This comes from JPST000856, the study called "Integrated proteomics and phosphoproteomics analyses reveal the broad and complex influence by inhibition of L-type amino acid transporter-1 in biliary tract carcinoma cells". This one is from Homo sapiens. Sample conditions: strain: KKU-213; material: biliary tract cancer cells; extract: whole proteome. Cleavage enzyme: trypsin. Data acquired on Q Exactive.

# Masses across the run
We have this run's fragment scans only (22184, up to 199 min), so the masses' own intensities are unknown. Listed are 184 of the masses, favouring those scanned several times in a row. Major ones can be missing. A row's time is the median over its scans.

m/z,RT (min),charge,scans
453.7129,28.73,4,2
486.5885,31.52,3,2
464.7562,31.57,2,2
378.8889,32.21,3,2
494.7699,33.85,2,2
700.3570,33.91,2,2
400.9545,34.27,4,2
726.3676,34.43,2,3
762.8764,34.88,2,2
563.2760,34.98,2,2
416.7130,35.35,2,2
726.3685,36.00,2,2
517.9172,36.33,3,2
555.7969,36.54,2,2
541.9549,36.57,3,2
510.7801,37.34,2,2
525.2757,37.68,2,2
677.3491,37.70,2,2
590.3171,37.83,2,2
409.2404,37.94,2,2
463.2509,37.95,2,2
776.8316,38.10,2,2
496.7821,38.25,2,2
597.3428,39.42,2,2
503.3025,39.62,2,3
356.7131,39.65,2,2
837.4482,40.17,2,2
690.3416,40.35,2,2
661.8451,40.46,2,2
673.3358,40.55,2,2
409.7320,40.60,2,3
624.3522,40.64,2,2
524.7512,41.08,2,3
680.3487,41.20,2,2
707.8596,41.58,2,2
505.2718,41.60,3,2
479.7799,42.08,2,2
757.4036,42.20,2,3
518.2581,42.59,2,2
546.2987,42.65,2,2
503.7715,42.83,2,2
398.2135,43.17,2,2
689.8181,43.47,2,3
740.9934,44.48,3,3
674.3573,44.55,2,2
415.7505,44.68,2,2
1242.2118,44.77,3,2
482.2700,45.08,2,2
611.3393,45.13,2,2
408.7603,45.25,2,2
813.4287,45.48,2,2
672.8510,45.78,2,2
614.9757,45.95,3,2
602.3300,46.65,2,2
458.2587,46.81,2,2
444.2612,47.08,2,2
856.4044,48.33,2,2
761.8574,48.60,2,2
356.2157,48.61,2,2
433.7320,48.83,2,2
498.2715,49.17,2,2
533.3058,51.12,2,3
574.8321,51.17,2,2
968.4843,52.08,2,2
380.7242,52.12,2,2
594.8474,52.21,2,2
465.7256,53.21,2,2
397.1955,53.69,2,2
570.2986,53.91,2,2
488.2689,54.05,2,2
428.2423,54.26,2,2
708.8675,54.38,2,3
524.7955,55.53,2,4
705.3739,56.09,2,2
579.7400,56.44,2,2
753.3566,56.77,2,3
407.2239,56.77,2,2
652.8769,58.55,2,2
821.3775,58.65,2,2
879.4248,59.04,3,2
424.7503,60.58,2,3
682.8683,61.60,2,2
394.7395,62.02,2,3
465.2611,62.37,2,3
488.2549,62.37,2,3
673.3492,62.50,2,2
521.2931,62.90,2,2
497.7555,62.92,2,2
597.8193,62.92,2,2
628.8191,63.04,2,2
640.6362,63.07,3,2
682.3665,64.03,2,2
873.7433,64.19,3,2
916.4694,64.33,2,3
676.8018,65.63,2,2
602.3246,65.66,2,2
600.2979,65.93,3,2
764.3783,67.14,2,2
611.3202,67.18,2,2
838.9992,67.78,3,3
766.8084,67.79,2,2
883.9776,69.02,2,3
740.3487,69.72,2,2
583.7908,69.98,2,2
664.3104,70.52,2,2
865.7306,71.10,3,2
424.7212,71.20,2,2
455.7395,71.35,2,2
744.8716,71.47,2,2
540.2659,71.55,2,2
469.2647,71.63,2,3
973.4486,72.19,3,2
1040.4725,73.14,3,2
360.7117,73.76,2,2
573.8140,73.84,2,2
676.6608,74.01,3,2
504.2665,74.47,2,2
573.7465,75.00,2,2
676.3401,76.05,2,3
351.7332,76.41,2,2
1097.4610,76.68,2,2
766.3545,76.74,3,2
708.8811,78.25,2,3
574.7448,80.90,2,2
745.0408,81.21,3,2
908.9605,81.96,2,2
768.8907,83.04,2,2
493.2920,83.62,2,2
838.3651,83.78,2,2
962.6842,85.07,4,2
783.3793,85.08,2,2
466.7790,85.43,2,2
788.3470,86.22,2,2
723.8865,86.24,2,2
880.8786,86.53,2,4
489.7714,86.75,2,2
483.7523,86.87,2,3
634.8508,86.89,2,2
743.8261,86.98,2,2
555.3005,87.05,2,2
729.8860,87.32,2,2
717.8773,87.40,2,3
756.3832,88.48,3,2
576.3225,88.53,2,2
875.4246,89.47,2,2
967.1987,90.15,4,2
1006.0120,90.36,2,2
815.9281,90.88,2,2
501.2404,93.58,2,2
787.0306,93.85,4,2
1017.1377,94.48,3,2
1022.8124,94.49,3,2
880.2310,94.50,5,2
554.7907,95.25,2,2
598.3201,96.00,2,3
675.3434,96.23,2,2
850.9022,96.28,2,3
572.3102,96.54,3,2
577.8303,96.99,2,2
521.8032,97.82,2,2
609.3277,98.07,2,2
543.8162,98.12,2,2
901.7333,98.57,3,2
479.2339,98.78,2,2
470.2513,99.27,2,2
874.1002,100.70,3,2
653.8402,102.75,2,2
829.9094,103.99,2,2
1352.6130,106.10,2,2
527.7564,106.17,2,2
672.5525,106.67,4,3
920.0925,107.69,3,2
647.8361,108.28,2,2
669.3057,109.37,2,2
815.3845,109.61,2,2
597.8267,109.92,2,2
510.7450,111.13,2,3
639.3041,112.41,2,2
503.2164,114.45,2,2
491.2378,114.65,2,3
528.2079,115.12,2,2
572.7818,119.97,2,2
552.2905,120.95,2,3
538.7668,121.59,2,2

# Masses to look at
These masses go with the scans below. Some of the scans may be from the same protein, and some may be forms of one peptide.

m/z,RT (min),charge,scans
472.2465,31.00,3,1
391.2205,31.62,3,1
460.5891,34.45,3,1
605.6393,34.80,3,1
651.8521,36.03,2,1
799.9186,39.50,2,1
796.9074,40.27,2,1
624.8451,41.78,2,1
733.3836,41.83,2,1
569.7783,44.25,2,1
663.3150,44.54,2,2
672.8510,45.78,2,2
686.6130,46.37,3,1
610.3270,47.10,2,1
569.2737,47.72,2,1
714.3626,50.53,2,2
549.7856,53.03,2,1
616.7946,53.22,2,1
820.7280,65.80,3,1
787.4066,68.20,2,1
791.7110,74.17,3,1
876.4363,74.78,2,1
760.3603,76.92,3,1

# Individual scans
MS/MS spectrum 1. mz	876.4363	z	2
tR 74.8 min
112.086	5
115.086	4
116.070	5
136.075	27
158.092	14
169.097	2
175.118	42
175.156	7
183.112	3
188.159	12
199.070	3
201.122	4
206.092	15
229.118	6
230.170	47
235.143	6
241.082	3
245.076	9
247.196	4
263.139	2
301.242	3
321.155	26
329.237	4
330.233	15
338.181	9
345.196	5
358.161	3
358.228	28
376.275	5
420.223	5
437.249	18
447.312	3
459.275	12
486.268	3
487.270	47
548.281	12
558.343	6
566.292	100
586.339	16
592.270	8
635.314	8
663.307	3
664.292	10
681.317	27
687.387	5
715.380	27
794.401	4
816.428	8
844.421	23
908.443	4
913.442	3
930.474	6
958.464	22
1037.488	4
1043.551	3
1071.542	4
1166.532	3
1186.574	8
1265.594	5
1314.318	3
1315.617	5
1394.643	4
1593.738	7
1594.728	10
Marked peaks: 112.086 = Imm-R-17 | 136.075 = Imm-Y | 158.092 = y1-17 | 175.118 = y1 | 201.122 = int EV-28 | 229.118 = int EV | 230.170 = intact tag | 235.143 = int VY-28 | 245.076 = int N(deam)E | 263.139 = int VY | 321.155 = y2-17 | 330.233 = a1 | 338.181 = y2 | 358.161 = int EVE | 358.228 = b1 | 420.223 = y3-17 | 437.249 = y3 | 459.275 = a2 | 487.270 = b2 | 548.281 = y4-18 | 558.343 = a3 | 566.292 = y4 | 586.339 = b3 | 663.307 = y5-18 | 664.292 = y5-17 | 681.317 = y5 | 687.387 = a4 | 715.380 = b4 | 794.401 = y6 | 816.428 = a5 | 844.421 = b5 | 908.443 = y7 | 930.474 = a6 | 958.464 = b6 | 1037.488 = y8 | 1043.551 = a7 | 1071.542 = b7 | 1166.532 = y9 | 1186.574 = b8 | 1265.594 = y10 | 1315.617 = b9 | 1394.643 = y11
Best candidate: (tmt)-QEVEENLN(deam)EVYR
Posterior probability: 99%

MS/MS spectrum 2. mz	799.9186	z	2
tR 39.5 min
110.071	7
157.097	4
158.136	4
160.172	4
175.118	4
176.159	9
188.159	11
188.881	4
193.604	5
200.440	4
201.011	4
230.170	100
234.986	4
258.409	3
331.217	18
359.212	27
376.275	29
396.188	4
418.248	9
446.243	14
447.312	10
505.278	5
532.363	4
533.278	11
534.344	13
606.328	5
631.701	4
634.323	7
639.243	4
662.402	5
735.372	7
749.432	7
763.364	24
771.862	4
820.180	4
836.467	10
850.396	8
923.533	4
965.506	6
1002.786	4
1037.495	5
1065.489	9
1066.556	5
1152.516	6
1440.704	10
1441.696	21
Marked peaks: 230.170 = intact tag | 331.217 = a1 | 359.212 = b1 | 376.275 = y1 | 418.248 = a2 | 446.243 = b2 | 447.312 = y2 | 505.278 = a3 | 533.278 = b3 | 534.344 = y3 | 606.328 = a4 | 634.323 = b4 | 662.402 = y4 | 735.372 = a5 | 749.432 = y5 | 763.364 = b5 | 836.467 = y6 | 850.396 = b6 | 965.506 = y7 | 1037.495 = a8 | 1065.489 = b8 | 1066.556 = y8 | 1152.516 = b9
Best candidate: (tmt)-ESSTESSQSAK(tmt)
Posterior probability: 99%

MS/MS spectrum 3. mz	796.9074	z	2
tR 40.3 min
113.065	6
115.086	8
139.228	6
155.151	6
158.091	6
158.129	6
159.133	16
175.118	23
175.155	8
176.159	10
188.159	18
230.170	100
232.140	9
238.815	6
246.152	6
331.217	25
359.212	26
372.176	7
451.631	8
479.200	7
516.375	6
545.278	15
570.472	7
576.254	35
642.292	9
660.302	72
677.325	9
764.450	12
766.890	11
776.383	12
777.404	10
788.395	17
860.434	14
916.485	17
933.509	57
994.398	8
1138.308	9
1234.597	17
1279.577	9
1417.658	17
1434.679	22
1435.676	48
Marked peaks: 158.091 = y1-17 | 175.118 = y1 | 230.170 = intact tag | 232.140 = y2 | 331.217 = a1 | 359.212 = b1 | 479.200 = y4 | 545.278 = b3 | 576.254 = y5 | 642.292 = b4-18 | 660.302 = b4 | 788.395 = precursor-17^2 | 916.485 = y6-17 | 933.509 = y6 | 1234.597 = y9
Best candidate: (tmt)-EGEDK(tmt)PC(cam)SGR
Posterior probability: 99%

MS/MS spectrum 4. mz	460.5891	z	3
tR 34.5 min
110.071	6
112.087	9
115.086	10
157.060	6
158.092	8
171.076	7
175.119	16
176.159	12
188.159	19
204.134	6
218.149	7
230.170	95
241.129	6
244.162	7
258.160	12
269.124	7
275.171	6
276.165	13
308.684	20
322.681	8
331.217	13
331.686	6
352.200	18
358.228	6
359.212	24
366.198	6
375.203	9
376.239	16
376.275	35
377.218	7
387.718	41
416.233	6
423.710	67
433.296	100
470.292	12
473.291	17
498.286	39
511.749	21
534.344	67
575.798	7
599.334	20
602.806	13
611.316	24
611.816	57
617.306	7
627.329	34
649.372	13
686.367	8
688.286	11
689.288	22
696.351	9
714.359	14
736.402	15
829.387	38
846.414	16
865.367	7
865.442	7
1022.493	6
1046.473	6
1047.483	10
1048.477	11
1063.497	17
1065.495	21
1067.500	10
Marked peaks: 112.087 = Imm-R-17 | 230.170 = intact tag | 258.160 = b2^2 | 322.681 = b3^2 | 331.217 = a1 | 359.212 = b1 | 366.198 = b4^2 | 376.275 = y1 | 423.710 = b5^2 | 433.296 = y2 | 498.286 = b2-17 | 534.344 = y3 | 627.329 = b3-17 | 649.372 = y4 | 714.359 = b4-17 | 736.402 = y5 | 829.387 = b5-17 | 846.414 = b5 | 865.442 = y6
Best candidate: (tmt)-ERESDTGK(tmt)
Posterior probability: 99%

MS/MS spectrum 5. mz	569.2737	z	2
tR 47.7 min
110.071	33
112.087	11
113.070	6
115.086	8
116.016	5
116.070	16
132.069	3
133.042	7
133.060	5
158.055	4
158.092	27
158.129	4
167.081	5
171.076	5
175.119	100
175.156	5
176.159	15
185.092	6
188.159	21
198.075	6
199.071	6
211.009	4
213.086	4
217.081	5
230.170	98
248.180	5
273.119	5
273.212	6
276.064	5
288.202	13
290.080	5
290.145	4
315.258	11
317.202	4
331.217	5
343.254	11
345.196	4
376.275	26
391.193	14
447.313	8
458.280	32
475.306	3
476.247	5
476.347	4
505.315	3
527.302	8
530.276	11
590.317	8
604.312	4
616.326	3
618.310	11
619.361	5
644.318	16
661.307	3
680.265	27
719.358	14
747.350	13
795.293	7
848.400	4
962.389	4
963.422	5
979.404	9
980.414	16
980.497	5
Marked peaks: 112.087 = Imm-R-17 | 133.042 = Imm-C(cam) | 158.092 = y1-17 | 175.119 = y1 | 230.170 = intact tag | 273.119 = y2-17 | 290.145 = y2 | 315.258 = a1 | 343.254 = b1 | 391.193 = y3 | 458.280 = b2 | 590.317 = a3 | 618.310 = b3 | 680.265 = y5 | 719.358 = a4 | 747.350 = b4 | 795.293 = y6 | 848.400 = b5 | 963.422 = b6
Best candidate: (tmt)-LDC(cam)ETDR
Posterior probability: 99%

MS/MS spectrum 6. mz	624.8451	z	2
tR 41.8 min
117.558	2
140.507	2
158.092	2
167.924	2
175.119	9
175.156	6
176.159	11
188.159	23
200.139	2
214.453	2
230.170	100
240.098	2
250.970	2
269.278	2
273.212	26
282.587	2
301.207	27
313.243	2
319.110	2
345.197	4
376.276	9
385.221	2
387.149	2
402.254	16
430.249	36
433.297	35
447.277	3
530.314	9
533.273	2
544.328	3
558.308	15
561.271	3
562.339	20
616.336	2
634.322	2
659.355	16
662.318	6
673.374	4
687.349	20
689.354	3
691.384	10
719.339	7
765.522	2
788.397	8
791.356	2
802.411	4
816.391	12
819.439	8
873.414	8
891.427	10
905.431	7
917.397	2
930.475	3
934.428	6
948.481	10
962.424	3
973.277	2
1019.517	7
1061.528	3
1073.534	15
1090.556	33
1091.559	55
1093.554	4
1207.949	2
Marked peaks: 230.170 = intact tag | 273.212 = a1 | 301.207 = b1 | 376.276 = y1 | 387.149 = int EQE | 402.254 = a2 | 430.249 = b2 | 433.297 = y2 | 530.314 = a3 | 544.328 = y3-18 | 558.308 = b3 | 562.339 = y3 | 616.336 = precursor-17^2 | 659.355 = a4 | 673.374 = y4-18 | 687.349 = b4 | 691.384 = y4 | 788.397 = a5 | 802.411 = y5-17 | 816.391 = b5 | 819.439 = y5 | 873.414 = b6 | 930.475 = y6-18 | 948.481 = y6
Best candidate: (tmt)-AEQEEGK(tmt)
Posterior probability: 99%
Probable co-eluting peptide: (tmt)-DSETGENIR, 2+, precursor 625.31. Ions: 175.119 = y1 | 561.271 = b3 | 662.318 = b4 | 689.354 = y6 | 719.339 = b5 | 905.431 = y8 | 962.424 = b7

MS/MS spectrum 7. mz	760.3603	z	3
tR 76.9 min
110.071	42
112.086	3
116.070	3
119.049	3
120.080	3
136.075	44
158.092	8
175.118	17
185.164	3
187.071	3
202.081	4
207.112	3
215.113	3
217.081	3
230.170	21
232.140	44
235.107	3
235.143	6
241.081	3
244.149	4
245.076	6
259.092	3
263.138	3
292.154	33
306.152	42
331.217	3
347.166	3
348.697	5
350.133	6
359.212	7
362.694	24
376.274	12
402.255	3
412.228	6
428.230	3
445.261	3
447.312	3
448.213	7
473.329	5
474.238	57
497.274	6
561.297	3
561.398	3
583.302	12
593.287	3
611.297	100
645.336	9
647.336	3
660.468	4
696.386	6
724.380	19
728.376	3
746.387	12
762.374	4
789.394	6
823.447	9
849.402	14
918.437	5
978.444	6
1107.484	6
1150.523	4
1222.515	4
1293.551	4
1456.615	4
Marked peaks: 110.071 = Imm-H | 112.086 = Imm-R-17 | 136.075 = Imm-Y | 158.092 = y1-17 | 175.118 = y1 | 187.071 = int AD | 202.081 = int SN | 207.112 = int YA-28 | 215.113 = y2-17 | 217.081 = int ES | 230.170 = intact tag | 232.140 = y2 | 235.107 = int YA | 235.143 = int VY-28 | 241.081 = int EE-18 | 245.076 = int DE | 259.092 = int EE | 263.138 = int VY | 306.152 = b3^2 | 331.217 = a1 | 347.166 = y3 | 350.133 = int YAD | 359.212 = b1 | 362.694 = b4^2 | 412.228 = b5^2 | 448.213 = y4 | 474.238 = b2 | 561.297 = y5 | 583.302 = a3 | 593.287 = b3-18 | 611.297 = b3 | 696.386 = a4 | 724.380 = b4 | 762.374 = y7 | 823.447 = b5 | 849.402 = y8 | 978.444 = y9 | 1107.484 = y10 | 1222.515 = y11 | 1293.551 = y12 | 1456.615 = y13
Best candidate: (tmt)-EDHLVYADEESSNITDGR
Posterior probability: 99%

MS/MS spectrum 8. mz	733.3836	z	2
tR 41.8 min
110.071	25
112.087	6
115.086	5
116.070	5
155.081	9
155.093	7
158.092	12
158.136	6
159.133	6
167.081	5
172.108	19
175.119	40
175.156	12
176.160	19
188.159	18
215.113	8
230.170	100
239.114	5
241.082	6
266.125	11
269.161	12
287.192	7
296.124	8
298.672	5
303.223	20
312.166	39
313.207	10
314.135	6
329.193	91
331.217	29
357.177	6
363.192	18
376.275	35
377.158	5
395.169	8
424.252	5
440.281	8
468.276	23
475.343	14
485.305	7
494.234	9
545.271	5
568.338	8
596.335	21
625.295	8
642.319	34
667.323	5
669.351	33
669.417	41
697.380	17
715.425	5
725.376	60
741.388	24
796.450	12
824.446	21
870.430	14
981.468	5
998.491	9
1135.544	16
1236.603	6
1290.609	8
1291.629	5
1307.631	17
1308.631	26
Marked peaks: 110.071 = Imm-H | 112.087 = Imm-R-17 | 155.081 = int PG | 158.092 = y1-17 | 175.119 = y1 | 215.113 = y2-17 | 230.170 = intact tag | 266.125 = int HQ | 296.124 = int PSE-18 | 303.223 = a1 | 312.166 = y3-17 | 314.135 = int PSE | 329.193 = y3 | 331.217 = b1 | 357.177 = int QEV | 377.158 = int HQE-18 | 395.169 = int HQE | 440.281 = a2 | 468.276 = b2 | 494.234 = int HQEV | 545.271 = y5 | 568.338 = a3 | 596.335 = b3 | 625.295 = y6-17 | 642.319 = y6 | 697.380 = a4 | 725.376 = b4 | 741.388 = y7 | 796.450 = a5 | 824.446 = b5 | 870.430 = y8 | 981.468 = y9-17 | 998.491 = y9 | 1135.544 = y10
Best candidate: (tmt)-THQEVPSEPGR
Posterior probability: 99%

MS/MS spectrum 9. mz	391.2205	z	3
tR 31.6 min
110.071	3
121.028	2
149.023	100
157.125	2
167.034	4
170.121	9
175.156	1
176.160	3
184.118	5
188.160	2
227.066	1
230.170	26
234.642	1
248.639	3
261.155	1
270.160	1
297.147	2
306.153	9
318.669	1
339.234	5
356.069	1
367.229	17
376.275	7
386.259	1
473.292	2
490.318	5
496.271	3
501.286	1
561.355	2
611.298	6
Marked peaks: 230.170 = intact tag | 376.275 = y1 | 473.292 = y3-17 | 490.318 = y3 | 561.355 = y4 | 611.298 = b3
Best candidate: (tmt)-T(ph)VTAGGK(tmt)
Posterior probability: 40%
Alternatives: (tmt)-TVT(ph)AGGK(tmt), 5%
The site of the modification is ambiguous.

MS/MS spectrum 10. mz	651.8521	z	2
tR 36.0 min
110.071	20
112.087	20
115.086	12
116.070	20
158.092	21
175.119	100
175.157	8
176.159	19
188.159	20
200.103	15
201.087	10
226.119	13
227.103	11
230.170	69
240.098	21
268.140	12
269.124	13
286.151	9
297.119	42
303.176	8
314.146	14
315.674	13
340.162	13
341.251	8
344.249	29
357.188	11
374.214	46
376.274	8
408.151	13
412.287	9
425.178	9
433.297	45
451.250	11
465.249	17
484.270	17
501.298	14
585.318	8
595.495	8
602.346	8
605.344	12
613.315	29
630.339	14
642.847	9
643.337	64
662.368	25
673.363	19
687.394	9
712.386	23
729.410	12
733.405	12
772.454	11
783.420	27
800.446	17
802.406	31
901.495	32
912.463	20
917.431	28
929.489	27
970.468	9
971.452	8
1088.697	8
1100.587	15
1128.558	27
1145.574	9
Marked peaks: 112.087 = Imm-R-17 | 158.092 = y1-17 | 175.119 = y1 | 200.103 = int AQ | 201.087 = int AE | 230.170 = intact tag | 286.151 = y2-17 | 303.176 = y2 | 357.188 = y3-17 | 374.214 = y3 | 465.249 = b6^2 | 484.270 = b2-17 | 501.298 = b2 | 602.346 = a3 | 613.315 = b3-17 | 630.339 = b3 | 642.847 = precursor-18^2 | 643.337 = precursor-17^2 | 673.363 = y6 | 712.386 = b4-17 | 729.410 = b4 | 772.454 = a5 | 783.420 = b5-17 | 800.446 = b5 | 802.406 = y7 | 901.495 = a6 | 912.463 = b6-17 | 917.431 = y8 | 929.489 = b6
Best candidate: (tmt)-RDEVAEAQR
Posterior probability: 99%

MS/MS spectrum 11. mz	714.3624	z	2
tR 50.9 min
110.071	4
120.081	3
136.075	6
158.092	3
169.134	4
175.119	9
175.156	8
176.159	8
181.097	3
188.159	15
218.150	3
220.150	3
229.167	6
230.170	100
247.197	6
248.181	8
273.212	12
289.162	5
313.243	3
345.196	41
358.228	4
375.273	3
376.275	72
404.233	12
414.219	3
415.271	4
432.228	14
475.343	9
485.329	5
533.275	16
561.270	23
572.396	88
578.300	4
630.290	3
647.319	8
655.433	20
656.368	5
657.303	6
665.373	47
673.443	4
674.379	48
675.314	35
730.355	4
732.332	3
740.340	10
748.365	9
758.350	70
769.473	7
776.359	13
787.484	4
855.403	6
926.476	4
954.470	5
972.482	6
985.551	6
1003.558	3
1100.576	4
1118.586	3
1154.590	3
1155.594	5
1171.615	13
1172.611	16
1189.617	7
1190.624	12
Marked peaks: 230.170 = intact tag | 345.196 = b1 | 376.275 = y1 | 404.233 = a2 | 414.219 = b2-18 | 432.228 = b2 | 475.343 = y2 | 533.275 = a3 | 561.270 = b3 | 572.396 = y3 | 647.319 = a4 | 655.433 = y4-98 | 657.303 = b4-18 | 665.373 = precursor-98^2 | 675.314 = b4 | 758.350 = b5-98 | 769.473 = y5-98 | 855.403 = b6-98 | 954.470 = b7-98 | 985.551 = y7-98
Best candidate: (tmt)-DSENT(ph)PVK(tmt)
Posterior probability: 99%

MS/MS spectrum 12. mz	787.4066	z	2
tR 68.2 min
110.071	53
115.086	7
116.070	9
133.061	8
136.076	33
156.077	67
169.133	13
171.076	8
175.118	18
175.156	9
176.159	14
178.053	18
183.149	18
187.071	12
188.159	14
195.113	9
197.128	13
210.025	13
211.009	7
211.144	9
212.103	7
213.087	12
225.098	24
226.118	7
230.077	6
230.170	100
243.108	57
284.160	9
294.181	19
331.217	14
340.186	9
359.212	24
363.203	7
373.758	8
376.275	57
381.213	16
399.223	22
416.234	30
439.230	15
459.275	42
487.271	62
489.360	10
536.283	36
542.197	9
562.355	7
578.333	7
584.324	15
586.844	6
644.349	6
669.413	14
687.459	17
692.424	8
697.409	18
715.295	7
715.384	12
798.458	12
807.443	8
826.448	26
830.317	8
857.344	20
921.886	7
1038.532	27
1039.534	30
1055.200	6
Marked peaks: no ion series assigned
Best candidate: none found

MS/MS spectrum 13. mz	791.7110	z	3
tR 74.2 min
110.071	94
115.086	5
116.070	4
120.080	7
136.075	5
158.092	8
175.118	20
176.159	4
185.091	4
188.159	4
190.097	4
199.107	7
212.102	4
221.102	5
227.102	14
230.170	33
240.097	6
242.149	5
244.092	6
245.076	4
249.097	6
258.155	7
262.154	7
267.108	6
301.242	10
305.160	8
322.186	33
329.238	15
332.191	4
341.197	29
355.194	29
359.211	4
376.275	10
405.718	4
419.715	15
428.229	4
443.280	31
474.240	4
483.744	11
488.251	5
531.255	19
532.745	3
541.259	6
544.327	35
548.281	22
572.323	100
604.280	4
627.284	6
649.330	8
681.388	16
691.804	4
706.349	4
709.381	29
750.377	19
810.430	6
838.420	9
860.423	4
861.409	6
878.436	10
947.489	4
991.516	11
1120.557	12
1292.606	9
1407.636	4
Marked peaks: 110.071 = Imm-H | 120.080 = Imm-F | 158.092 = y1-17 | 175.118 = y1 | 199.107 = int TP | 227.102 = int PE | 230.170 = intact tag | 242.149 = int LQ | 244.092 = int NE | 245.076 = int N(deam)E | 249.097 = int EH-18 | 267.108 = int EH | 301.242 = a1 | 305.160 = y2-17 | 322.186 = y2 | 329.238 = b1 | 355.194 = b4^2 | 419.715 = b5^2 | 443.280 = b2 | 483.744 = b6^2 | 531.255 = y4-17 | 532.745 = b7-17^2 | 541.259 = b7^2 | 544.327 = a3 | 548.281 = y4 | 572.323 = b3 | 627.284 = b9^2 | 649.330 = y5 | 681.388 = a4 | 691.804 = b10^2 | 709.381 = b4 | 750.377 = y6 | 810.430 = a5 | 838.420 = b5 | 860.423 = y7-18 | 861.409 = y7-17 | 878.436 = y7 | 991.516 = y8 | 1120.557 = y9 | 1292.606 = y11 | 1407.636 = y12
Best candidate: (tmt)-VNEHEQDGN(deam)ELQTTPEFR
Posterior probability: 98%

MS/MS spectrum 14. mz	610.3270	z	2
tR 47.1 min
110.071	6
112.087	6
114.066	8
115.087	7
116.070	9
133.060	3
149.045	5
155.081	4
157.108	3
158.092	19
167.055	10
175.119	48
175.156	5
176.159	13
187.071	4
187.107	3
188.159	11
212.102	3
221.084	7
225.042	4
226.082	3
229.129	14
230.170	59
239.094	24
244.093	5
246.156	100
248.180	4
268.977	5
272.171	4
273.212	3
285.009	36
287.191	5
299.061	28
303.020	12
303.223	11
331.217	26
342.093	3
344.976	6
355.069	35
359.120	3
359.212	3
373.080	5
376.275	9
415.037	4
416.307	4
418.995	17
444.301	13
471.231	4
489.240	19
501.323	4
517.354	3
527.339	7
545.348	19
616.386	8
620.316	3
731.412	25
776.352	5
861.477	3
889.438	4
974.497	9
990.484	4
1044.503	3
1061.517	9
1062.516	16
Marked peaks: 112.087 = Imm-R-17 | 157.108 = y1-18 | 158.092 = y1-17 | 175.119 = y1 | 187.071 = int AD | 229.129 = y2-17 | 230.170 = intact tag | 244.093 = int DQ | 246.156 = y2 | 303.223 = a1 | 331.217 = b1 | 359.120 = int DQD | 416.307 = a2 | 444.301 = b2 | 471.231 = y4-18 | 489.240 = y4 | 517.354 = a3 | 527.339 = b3-18 | 545.348 = b3 | 616.386 = b4 | 731.412 = b5 | 776.352 = y7 | 889.438 = y8 | 974.497 = b7
Best candidate: (tmt)-TLTADQDAR
Posterior probability: 99%

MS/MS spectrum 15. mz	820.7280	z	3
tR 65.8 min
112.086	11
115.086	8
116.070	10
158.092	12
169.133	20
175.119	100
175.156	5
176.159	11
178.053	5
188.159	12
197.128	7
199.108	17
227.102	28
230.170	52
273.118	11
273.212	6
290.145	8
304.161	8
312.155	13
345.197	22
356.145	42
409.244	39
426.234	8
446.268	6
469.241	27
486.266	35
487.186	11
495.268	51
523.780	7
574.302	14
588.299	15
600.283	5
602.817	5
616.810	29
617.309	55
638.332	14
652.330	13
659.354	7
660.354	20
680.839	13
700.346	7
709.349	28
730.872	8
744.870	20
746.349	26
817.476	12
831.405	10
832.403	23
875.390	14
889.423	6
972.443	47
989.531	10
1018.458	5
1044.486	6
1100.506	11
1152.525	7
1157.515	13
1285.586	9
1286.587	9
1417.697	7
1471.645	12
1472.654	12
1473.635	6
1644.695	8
Marked peaks: 112.086 = Imm-R-17 | 158.092 = y1-17 | 169.133 = int PV-28 | 175.119 = y1 | 197.128 = int PV | 199.108 = int PE-28 | 227.102 = int PE | 230.170 = intact tag | 273.118 = y2-17 | 290.145 = y2 | 312.155 = int PVD | 345.197 = b1 | 356.145 = int PEE | 409.244 = b3^2 | 469.241 = y4-17 | 486.266 = y4 | 487.186 = int PEEM | 495.268 = b5^2 | 523.780 = b6^2 | 588.299 = b7^2 | 600.283 = y5-17 | 616.810 = b8^2 | 617.309 = y5 | 652.330 = b9^2 | 680.839 = b10^2 | 700.346 = b11-18^2 | 709.349 = b11^2 | 744.870 = b12^2 | 746.349 = y6 | 817.476 = b3 | 875.390 = y7 | 972.443 = y8 | 989.531 = b5 | 1100.506 = y10 | 1157.515 = y11 | 1285.586 = y13 | 1286.587 = y13 isotope | 1417.697 = b11 | 1471.645 = y15 | 1472.654 = y15 isotope
Best candidate: (tmt)-DK(tmt)DGDGEGAGGAPEEMPVDR
Posterior probability: 99%

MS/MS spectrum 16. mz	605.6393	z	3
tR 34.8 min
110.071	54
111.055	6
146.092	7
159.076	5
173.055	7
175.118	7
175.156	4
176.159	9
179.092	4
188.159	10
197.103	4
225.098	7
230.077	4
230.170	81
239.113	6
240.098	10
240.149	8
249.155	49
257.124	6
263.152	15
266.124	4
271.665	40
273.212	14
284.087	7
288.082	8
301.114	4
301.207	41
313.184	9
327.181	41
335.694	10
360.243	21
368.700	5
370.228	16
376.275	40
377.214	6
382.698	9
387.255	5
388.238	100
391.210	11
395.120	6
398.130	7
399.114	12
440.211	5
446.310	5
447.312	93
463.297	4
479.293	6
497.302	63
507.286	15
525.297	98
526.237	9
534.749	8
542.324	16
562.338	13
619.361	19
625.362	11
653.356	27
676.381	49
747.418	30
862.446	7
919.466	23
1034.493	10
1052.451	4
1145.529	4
Marked peaks: 110.071 = Imm-H | 173.055 = int N(deam)G | 197.103 = int SH-28 | 225.098 = int SH | 230.077 = int GGD | 230.170 = intact tag | 257.124 = int QQ | 263.152 = b3^2 | 266.124 = int HQ | 273.212 = a1 | 288.082 = int N(deam)GD | 301.114 = int QN(deam)G | 301.207 = b1 | 327.181 = b4^2 | 360.243 = a2 | 370.228 = b2-18 | 376.275 = y1 | 382.698 = b5-17^2 | 388.238 = b2 | 391.210 = b5^2 | 440.211 = b6-17^2 | 447.312 = y2 | 497.302 = a3 | 507.286 = b3-18 | 525.297 = b3 | 526.237 = b8-17^2 | 534.749 = b8^2 | 562.338 = y3 | 619.361 = y4 | 625.362 = a4 | 653.356 = b4 | 676.381 = y5 | 747.418 = y6 | 862.446 = y7 | 919.466 = y8 | 1034.493 = y9 | 1145.529 = y10-17
Best candidate: (tmt)-ASHQQN(deam)GDAGGDAK(tmt)
Posterior probability: 99%

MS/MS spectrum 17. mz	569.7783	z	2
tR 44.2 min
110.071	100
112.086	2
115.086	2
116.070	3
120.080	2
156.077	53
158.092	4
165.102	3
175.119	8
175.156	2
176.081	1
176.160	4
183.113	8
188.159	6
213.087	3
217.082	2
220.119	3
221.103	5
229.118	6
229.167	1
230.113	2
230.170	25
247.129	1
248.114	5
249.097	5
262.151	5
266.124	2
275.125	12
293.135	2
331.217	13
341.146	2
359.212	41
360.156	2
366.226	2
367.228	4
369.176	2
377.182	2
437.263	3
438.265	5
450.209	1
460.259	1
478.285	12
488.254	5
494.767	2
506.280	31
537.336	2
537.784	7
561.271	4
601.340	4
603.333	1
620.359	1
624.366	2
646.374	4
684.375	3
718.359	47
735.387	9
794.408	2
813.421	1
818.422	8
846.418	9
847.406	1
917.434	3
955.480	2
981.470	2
Marked peaks: 110.071 = Imm-H | 120.080 = Imm-F | 156.077 = y1 | 213.087 = int PD | 230.170 = intact tag | 266.124 = int QH | 275.125 = y2-18 | 293.135 = y2 | 331.217 = a1 | 341.146 = int PDQ | 359.212 = b1 | 360.156 = int FPD | 478.285 = a2 | 506.280 = b2 | 603.333 = b3 | 718.359 = b4 | 818.422 = a5 | 846.418 = b5
Best candidate: (tmt)-EFPDQHH
Posterior probability: 95%

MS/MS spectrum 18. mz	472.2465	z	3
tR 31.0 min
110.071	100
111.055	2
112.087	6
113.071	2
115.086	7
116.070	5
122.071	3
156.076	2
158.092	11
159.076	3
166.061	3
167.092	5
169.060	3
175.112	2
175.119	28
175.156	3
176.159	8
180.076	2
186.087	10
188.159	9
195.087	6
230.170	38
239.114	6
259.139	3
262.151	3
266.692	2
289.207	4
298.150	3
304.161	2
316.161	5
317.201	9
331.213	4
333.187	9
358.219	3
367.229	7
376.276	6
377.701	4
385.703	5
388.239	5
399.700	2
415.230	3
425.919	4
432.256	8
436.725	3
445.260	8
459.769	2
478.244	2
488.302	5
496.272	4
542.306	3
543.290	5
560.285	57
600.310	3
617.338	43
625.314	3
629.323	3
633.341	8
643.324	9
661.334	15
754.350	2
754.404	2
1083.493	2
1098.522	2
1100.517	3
Marked peaks: 110.071 = Imm-H | 112.087 = Imm-R-17 | 158.092 = y1-17 | 159.076 = int GT | 167.092 = int HG-28 | 175.119 = y1 | 186.087 = int GQ | 195.087 = int HG | 230.170 = intact tag | 239.114 = int TH | 259.139 = y2-17 | 289.207 = a1 | 316.161 = y3-17 | 317.201 = b1 | 333.187 = y3 | 377.701 = y7^2 | 388.239 = b2 | 399.700 = b6^2 | 415.230 = y4-17 | 432.256 = y4 | 445.260 = b3 | 542.306 = y5-18 | 543.290 = y5-17 | 560.285 = b4 | 600.310 = y6-17 | 617.338 = y6 | 633.341 = a5 | 643.324 = b5-18 | 661.334 = b5 | 1098.522 = y11
Best candidate: (tmt)-SAGDTHGQVGTR
Posterior probability: 99%

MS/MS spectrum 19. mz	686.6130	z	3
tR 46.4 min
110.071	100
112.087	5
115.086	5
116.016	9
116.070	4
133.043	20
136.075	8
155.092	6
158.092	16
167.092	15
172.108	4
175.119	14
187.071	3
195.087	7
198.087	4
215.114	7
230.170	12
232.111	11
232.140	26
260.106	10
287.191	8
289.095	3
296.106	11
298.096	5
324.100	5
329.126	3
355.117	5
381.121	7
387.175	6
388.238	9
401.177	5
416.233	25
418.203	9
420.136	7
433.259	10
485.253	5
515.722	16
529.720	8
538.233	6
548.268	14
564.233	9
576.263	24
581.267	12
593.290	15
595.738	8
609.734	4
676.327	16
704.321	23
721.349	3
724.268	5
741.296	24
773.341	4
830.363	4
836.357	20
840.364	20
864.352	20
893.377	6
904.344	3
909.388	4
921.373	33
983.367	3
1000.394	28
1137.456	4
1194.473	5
Marked peaks: 110.071 = Imm-H | 112.087 = Imm-R-17 | 133.043 = Imm-C(cam) | 136.075 = Imm-Y | 158.092 = y1-17 | 167.092 = int GH-28 | 175.119 = y1 | 187.071 = int GE | 195.087 = int GH | 215.114 = y2-17 | 230.170 = intact tag | 232.111 = int C(cam)V-28 | 232.140 = y2 | 260.106 = int C(cam)V | 287.191 = b1 | 289.095 = int C(cam)Q | 296.106 = int C(cam)Y-28 | 298.096 = int HC(cam) | 324.100 = int C(cam)Y | 355.117 = int C(cam)GH | 381.121 = int C(cam)YG | 388.238 = a2 | 401.177 = y4-17 | 416.233 = b2 | 418.203 = y4 | 420.136 = int C(cam)VC(cam) | 529.720 = b7^2 | 548.268 = a3 | 576.263 = b3 | 581.267 = y5 | 609.734 = b8^2 | 676.327 = a4 | 704.321 = b4 | 724.268 = y6-17 | 741.296 = y6 | 836.357 = a5 | 840.364 = y7 | 864.352 = b5 | 893.377 = a6 | 904.344 = b6-17 | 921.373 = b6 | 983.367 = y8-17 | 1000.394 = y8 | 1137.456 = y9 | 1194.473 = y10
Best candidate: (tmt)-GEC(cam)QC(cam)GHC(cam)VC(cam)YGEGR
Posterior probability: 99%

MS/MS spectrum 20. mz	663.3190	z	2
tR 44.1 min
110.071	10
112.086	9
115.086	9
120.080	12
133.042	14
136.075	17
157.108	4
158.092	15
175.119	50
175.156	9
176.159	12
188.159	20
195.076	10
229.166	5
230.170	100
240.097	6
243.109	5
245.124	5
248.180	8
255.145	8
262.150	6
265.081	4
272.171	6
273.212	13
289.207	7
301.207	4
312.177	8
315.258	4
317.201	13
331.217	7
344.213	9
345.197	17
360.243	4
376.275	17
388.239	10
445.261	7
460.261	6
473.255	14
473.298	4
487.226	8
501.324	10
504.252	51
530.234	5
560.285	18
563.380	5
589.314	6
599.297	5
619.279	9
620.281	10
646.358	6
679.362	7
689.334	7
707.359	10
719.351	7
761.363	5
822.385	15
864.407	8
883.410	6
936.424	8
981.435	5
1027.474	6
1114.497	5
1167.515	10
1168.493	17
Marked peaks: 112.086 = Imm-R-17 | 120.080 = Imm-F | 157.108 = y1-18 | 158.092 = y1-17 | 175.119 = y1 | 230.170 = intact tag | 245.124 = y2-17 | 262.150 = y2 | 344.213 = b1 | 445.261 = a2 | 473.255 = b2 | 487.226 = y4-17 | 504.252 = y4 | 560.285 = b3 | 619.279 = y5 | 679.362 = a4 | 707.359 = b4 | 822.385 = b5 | 936.424 = b6
Best candidate: (tmt)-NESFN(deam)NQSR
Posterior probability: 99%

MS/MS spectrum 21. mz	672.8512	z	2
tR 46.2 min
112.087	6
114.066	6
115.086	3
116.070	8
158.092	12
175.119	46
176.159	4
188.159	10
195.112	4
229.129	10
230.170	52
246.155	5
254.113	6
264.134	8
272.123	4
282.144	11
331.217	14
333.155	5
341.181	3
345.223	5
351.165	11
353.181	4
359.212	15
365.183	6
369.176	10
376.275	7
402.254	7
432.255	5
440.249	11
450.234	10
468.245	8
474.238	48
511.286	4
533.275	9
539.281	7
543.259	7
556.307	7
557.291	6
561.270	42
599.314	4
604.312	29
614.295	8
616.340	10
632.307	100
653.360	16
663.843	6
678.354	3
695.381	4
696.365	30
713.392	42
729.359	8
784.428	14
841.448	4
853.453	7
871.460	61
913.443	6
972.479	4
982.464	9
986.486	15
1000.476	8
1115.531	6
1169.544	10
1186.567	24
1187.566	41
Marked peaks: 112.087 = Imm-R-17 | 158.092 = y1-17 | 175.119 = y1 | 195.112 = int PP | 229.129 = y2-17 | 230.170 = intact tag | 246.155 = y2 | 254.113 = int PSS-18 | 264.134 = int PPS-18 | 272.123 = int PSS | 282.144 = int PPS | 331.217 = a1 | 345.223 = y3 | 353.181 = int SAPP | 359.212 = b1 | 369.176 = int PPSS | 432.255 = y4 | 468.245 = int PPSSV | 474.238 = b2 | 533.275 = a3 | 539.281 = int PPSSVA | 543.259 = b3-18 | 561.270 = b3 | 599.314 = y6-17 | 604.312 = a4 | 614.295 = b4-18 | 616.340 = y6 | 632.307 = b4 | 663.843 = precursor-18^2 | 695.381 = y7-18 | 696.365 = y7-17 | 713.392 = y7 | 729.359 = b5 | 784.428 = y8 | 853.453 = y9-18 | 871.460 = y9 | 913.443 = b7 | 972.479 = a8 | 982.464 = b8-18 | 986.486 = y10 | 1000.476 = b8
Best candidate: (tmt)-EDSAPPSSVAR
Posterior probability: 99%

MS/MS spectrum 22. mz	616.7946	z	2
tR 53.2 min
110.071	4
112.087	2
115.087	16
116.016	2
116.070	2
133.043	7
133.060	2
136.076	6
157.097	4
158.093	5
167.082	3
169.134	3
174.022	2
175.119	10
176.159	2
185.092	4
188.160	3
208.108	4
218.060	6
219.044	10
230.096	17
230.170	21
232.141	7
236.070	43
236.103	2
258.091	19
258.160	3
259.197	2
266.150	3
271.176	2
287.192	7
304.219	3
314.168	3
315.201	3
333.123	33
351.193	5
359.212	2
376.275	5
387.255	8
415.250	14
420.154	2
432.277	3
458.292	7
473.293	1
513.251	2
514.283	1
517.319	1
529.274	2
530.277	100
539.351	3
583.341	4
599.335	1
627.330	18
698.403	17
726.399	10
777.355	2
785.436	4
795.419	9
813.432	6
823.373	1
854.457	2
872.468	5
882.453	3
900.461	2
Marked peaks: 133.043 = Imm-C(cam) | 157.097 = int SP-28 | 167.082 = int SP-18 | 185.092 = int SP | 218.060 = y2-18 | 230.096 = int PC(cam)-28 | 230.170 = intact tag | 236.070 = y2 | 258.091 = int PC(cam) | 259.197 = a1 | 287.192 = b1 | 333.123 = y3 | 387.255 = a2 | 415.250 = b2 | 420.154 = y4 | 513.251 = b3-17 | 530.277 = b3 | 599.335 = a4 | 627.330 = b4 | 698.403 = a5 | 726.399 = b5 | 785.436 = a6 | 795.419 = b6-18 | 813.432 = b6 | 872.468 = a7 | 882.453 = b7-18 | 900.461 = b7
Best candidate: (tmt)-GQDPVSSPC(cam)G
Posterior probability: 99%

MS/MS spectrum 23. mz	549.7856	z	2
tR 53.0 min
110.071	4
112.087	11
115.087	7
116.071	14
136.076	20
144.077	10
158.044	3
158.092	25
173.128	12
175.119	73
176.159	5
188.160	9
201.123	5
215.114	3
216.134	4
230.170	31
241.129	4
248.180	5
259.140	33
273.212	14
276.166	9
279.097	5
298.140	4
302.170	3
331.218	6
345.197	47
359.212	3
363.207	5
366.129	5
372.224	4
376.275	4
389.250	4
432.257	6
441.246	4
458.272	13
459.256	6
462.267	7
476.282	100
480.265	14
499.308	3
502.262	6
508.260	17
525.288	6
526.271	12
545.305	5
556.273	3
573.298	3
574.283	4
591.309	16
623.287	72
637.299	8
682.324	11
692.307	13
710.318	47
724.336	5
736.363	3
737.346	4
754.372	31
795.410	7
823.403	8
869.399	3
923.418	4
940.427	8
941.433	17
Marked peaks: 112.087 = Imm-R-17 | 136.076 = Imm-Y | 158.092 = y1-17 | 173.128 = int SL-28 | 175.119 = y1 | 201.123 = int SL | 230.170 = intact tag | 259.140 = y2-17 | 276.166 = y2 | 279.097 = int YN(deam) | 302.170 = int SLT | 345.197 = b1 | 366.129 = int YN(deam)S | 372.224 = y3-17 | 389.250 = y3 | 458.272 = y4-18 | 459.256 = y4-17 | 476.282 = y4 | 480.265 = a2 | 508.260 = b2 | 573.298 = y5-18 | 574.283 = y5-17 | 591.309 = y5 | 623.287 = b3 | 682.324 = a4 | 692.307 = b4-18 | 710.318 = b4 | 736.363 = y6-18 | 737.346 = y6-17 | 754.372 = y6 | 795.410 = a5 | 823.403 = b5
Best candidate: (tmt)-DYN(deam)SLTR
Posterior probability: 99%

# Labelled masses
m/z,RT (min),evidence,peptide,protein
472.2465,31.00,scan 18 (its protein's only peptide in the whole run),(tmt)-SAGDTHGQVGTR,ACVR2A (rests on one peptide)
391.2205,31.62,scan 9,(tmt)-T(ph)VTAGGK(tmt) (only a guess),"SMARCC1, if the peptide is right"
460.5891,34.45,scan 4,(tmt)-ERESDTGK(tmt),SMARCC1
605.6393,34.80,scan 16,(tmt)-ASHQQN(deam)GDAGGDAK(tmt),RPUSD2
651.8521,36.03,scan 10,(tmt)-RDEVAEAQR,RNF10
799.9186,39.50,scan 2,(tmt)-ESSTESSQSAK(tmt),CLCC1
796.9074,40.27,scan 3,(tmt)-EGEDK(tmt)PC(cam)SGR,ITGB4
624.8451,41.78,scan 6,(tmt)-AEQEEGK(tmt),PNN (or a close relative)
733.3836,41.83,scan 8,(tmt)-THQEVPSEPGR,ITGB4
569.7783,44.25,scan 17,(tmt)-EFPDQHH,NDUFB6
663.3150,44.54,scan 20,(tmt)-NESFN(deam)NQSR,RNF10
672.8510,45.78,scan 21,(tmt)-EDSAPPSSVAR,GTPBP4
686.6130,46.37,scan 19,(tmt)-GEC(cam)QC(cam)GHC(cam)VC(cam)YGEGR,ITGB4
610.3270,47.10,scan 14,(tmt)-TLTADQDAR,ITGB4
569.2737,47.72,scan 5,(tmt)-LDC(cam)ETDR,RAB12
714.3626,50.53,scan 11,(tmt)-DSENT(ph)PVK(tmt),SMARCC1
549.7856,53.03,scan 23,(tmt)-DYN(deam)SLTR,ITGB4
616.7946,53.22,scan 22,(tmt)-GQDPVSSPC(cam)G,CLCC1
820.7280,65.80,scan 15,(tmt)-DK(tmt)DGDGEGAGGAPEEMPVDR,RXRB
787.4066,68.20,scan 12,unlabelled,-
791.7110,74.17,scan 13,(tmt)-VNEHEQDGN(deam)ELQTTPEFR,CUSTOS
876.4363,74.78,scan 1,(tmt)-QEVEENLN(deam)EVYR,ITGB4
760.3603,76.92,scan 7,(tmt)-EDHLVYADEESSNITDGR,NUP153

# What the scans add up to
- Scans 1, 3, 8, 14, 19 and 23: 6 peptides of Integrin beta-4 (ITGB4, P16144). These scans cover residues 506-530, 845-856, 922-930, 1215-1225 and 1491-1497 of its 1822 residues.
- Scans 2 and 22: 2 peptides of Chloride channel CLIC-like protein 1 (CLCC1, Q96S66). These scans cover residues 485-495 and 542-551 of its 551 residues.
- Scans 4 and 11: 2 peptides of SWI/SNF complex subunit SMARCC1 (SMARCC1, Q92922). These scans cover residues 394-401 and 847-854 of its 1105 residues. Scan 9 may belong here too.
- Scans 10 and 20: 2 peptides of E3 ubiquitin-protein ligase RNF10 (RNF10, Q8N5U6). These scans cover residues 74-82 and 116-124 of its 811 residues.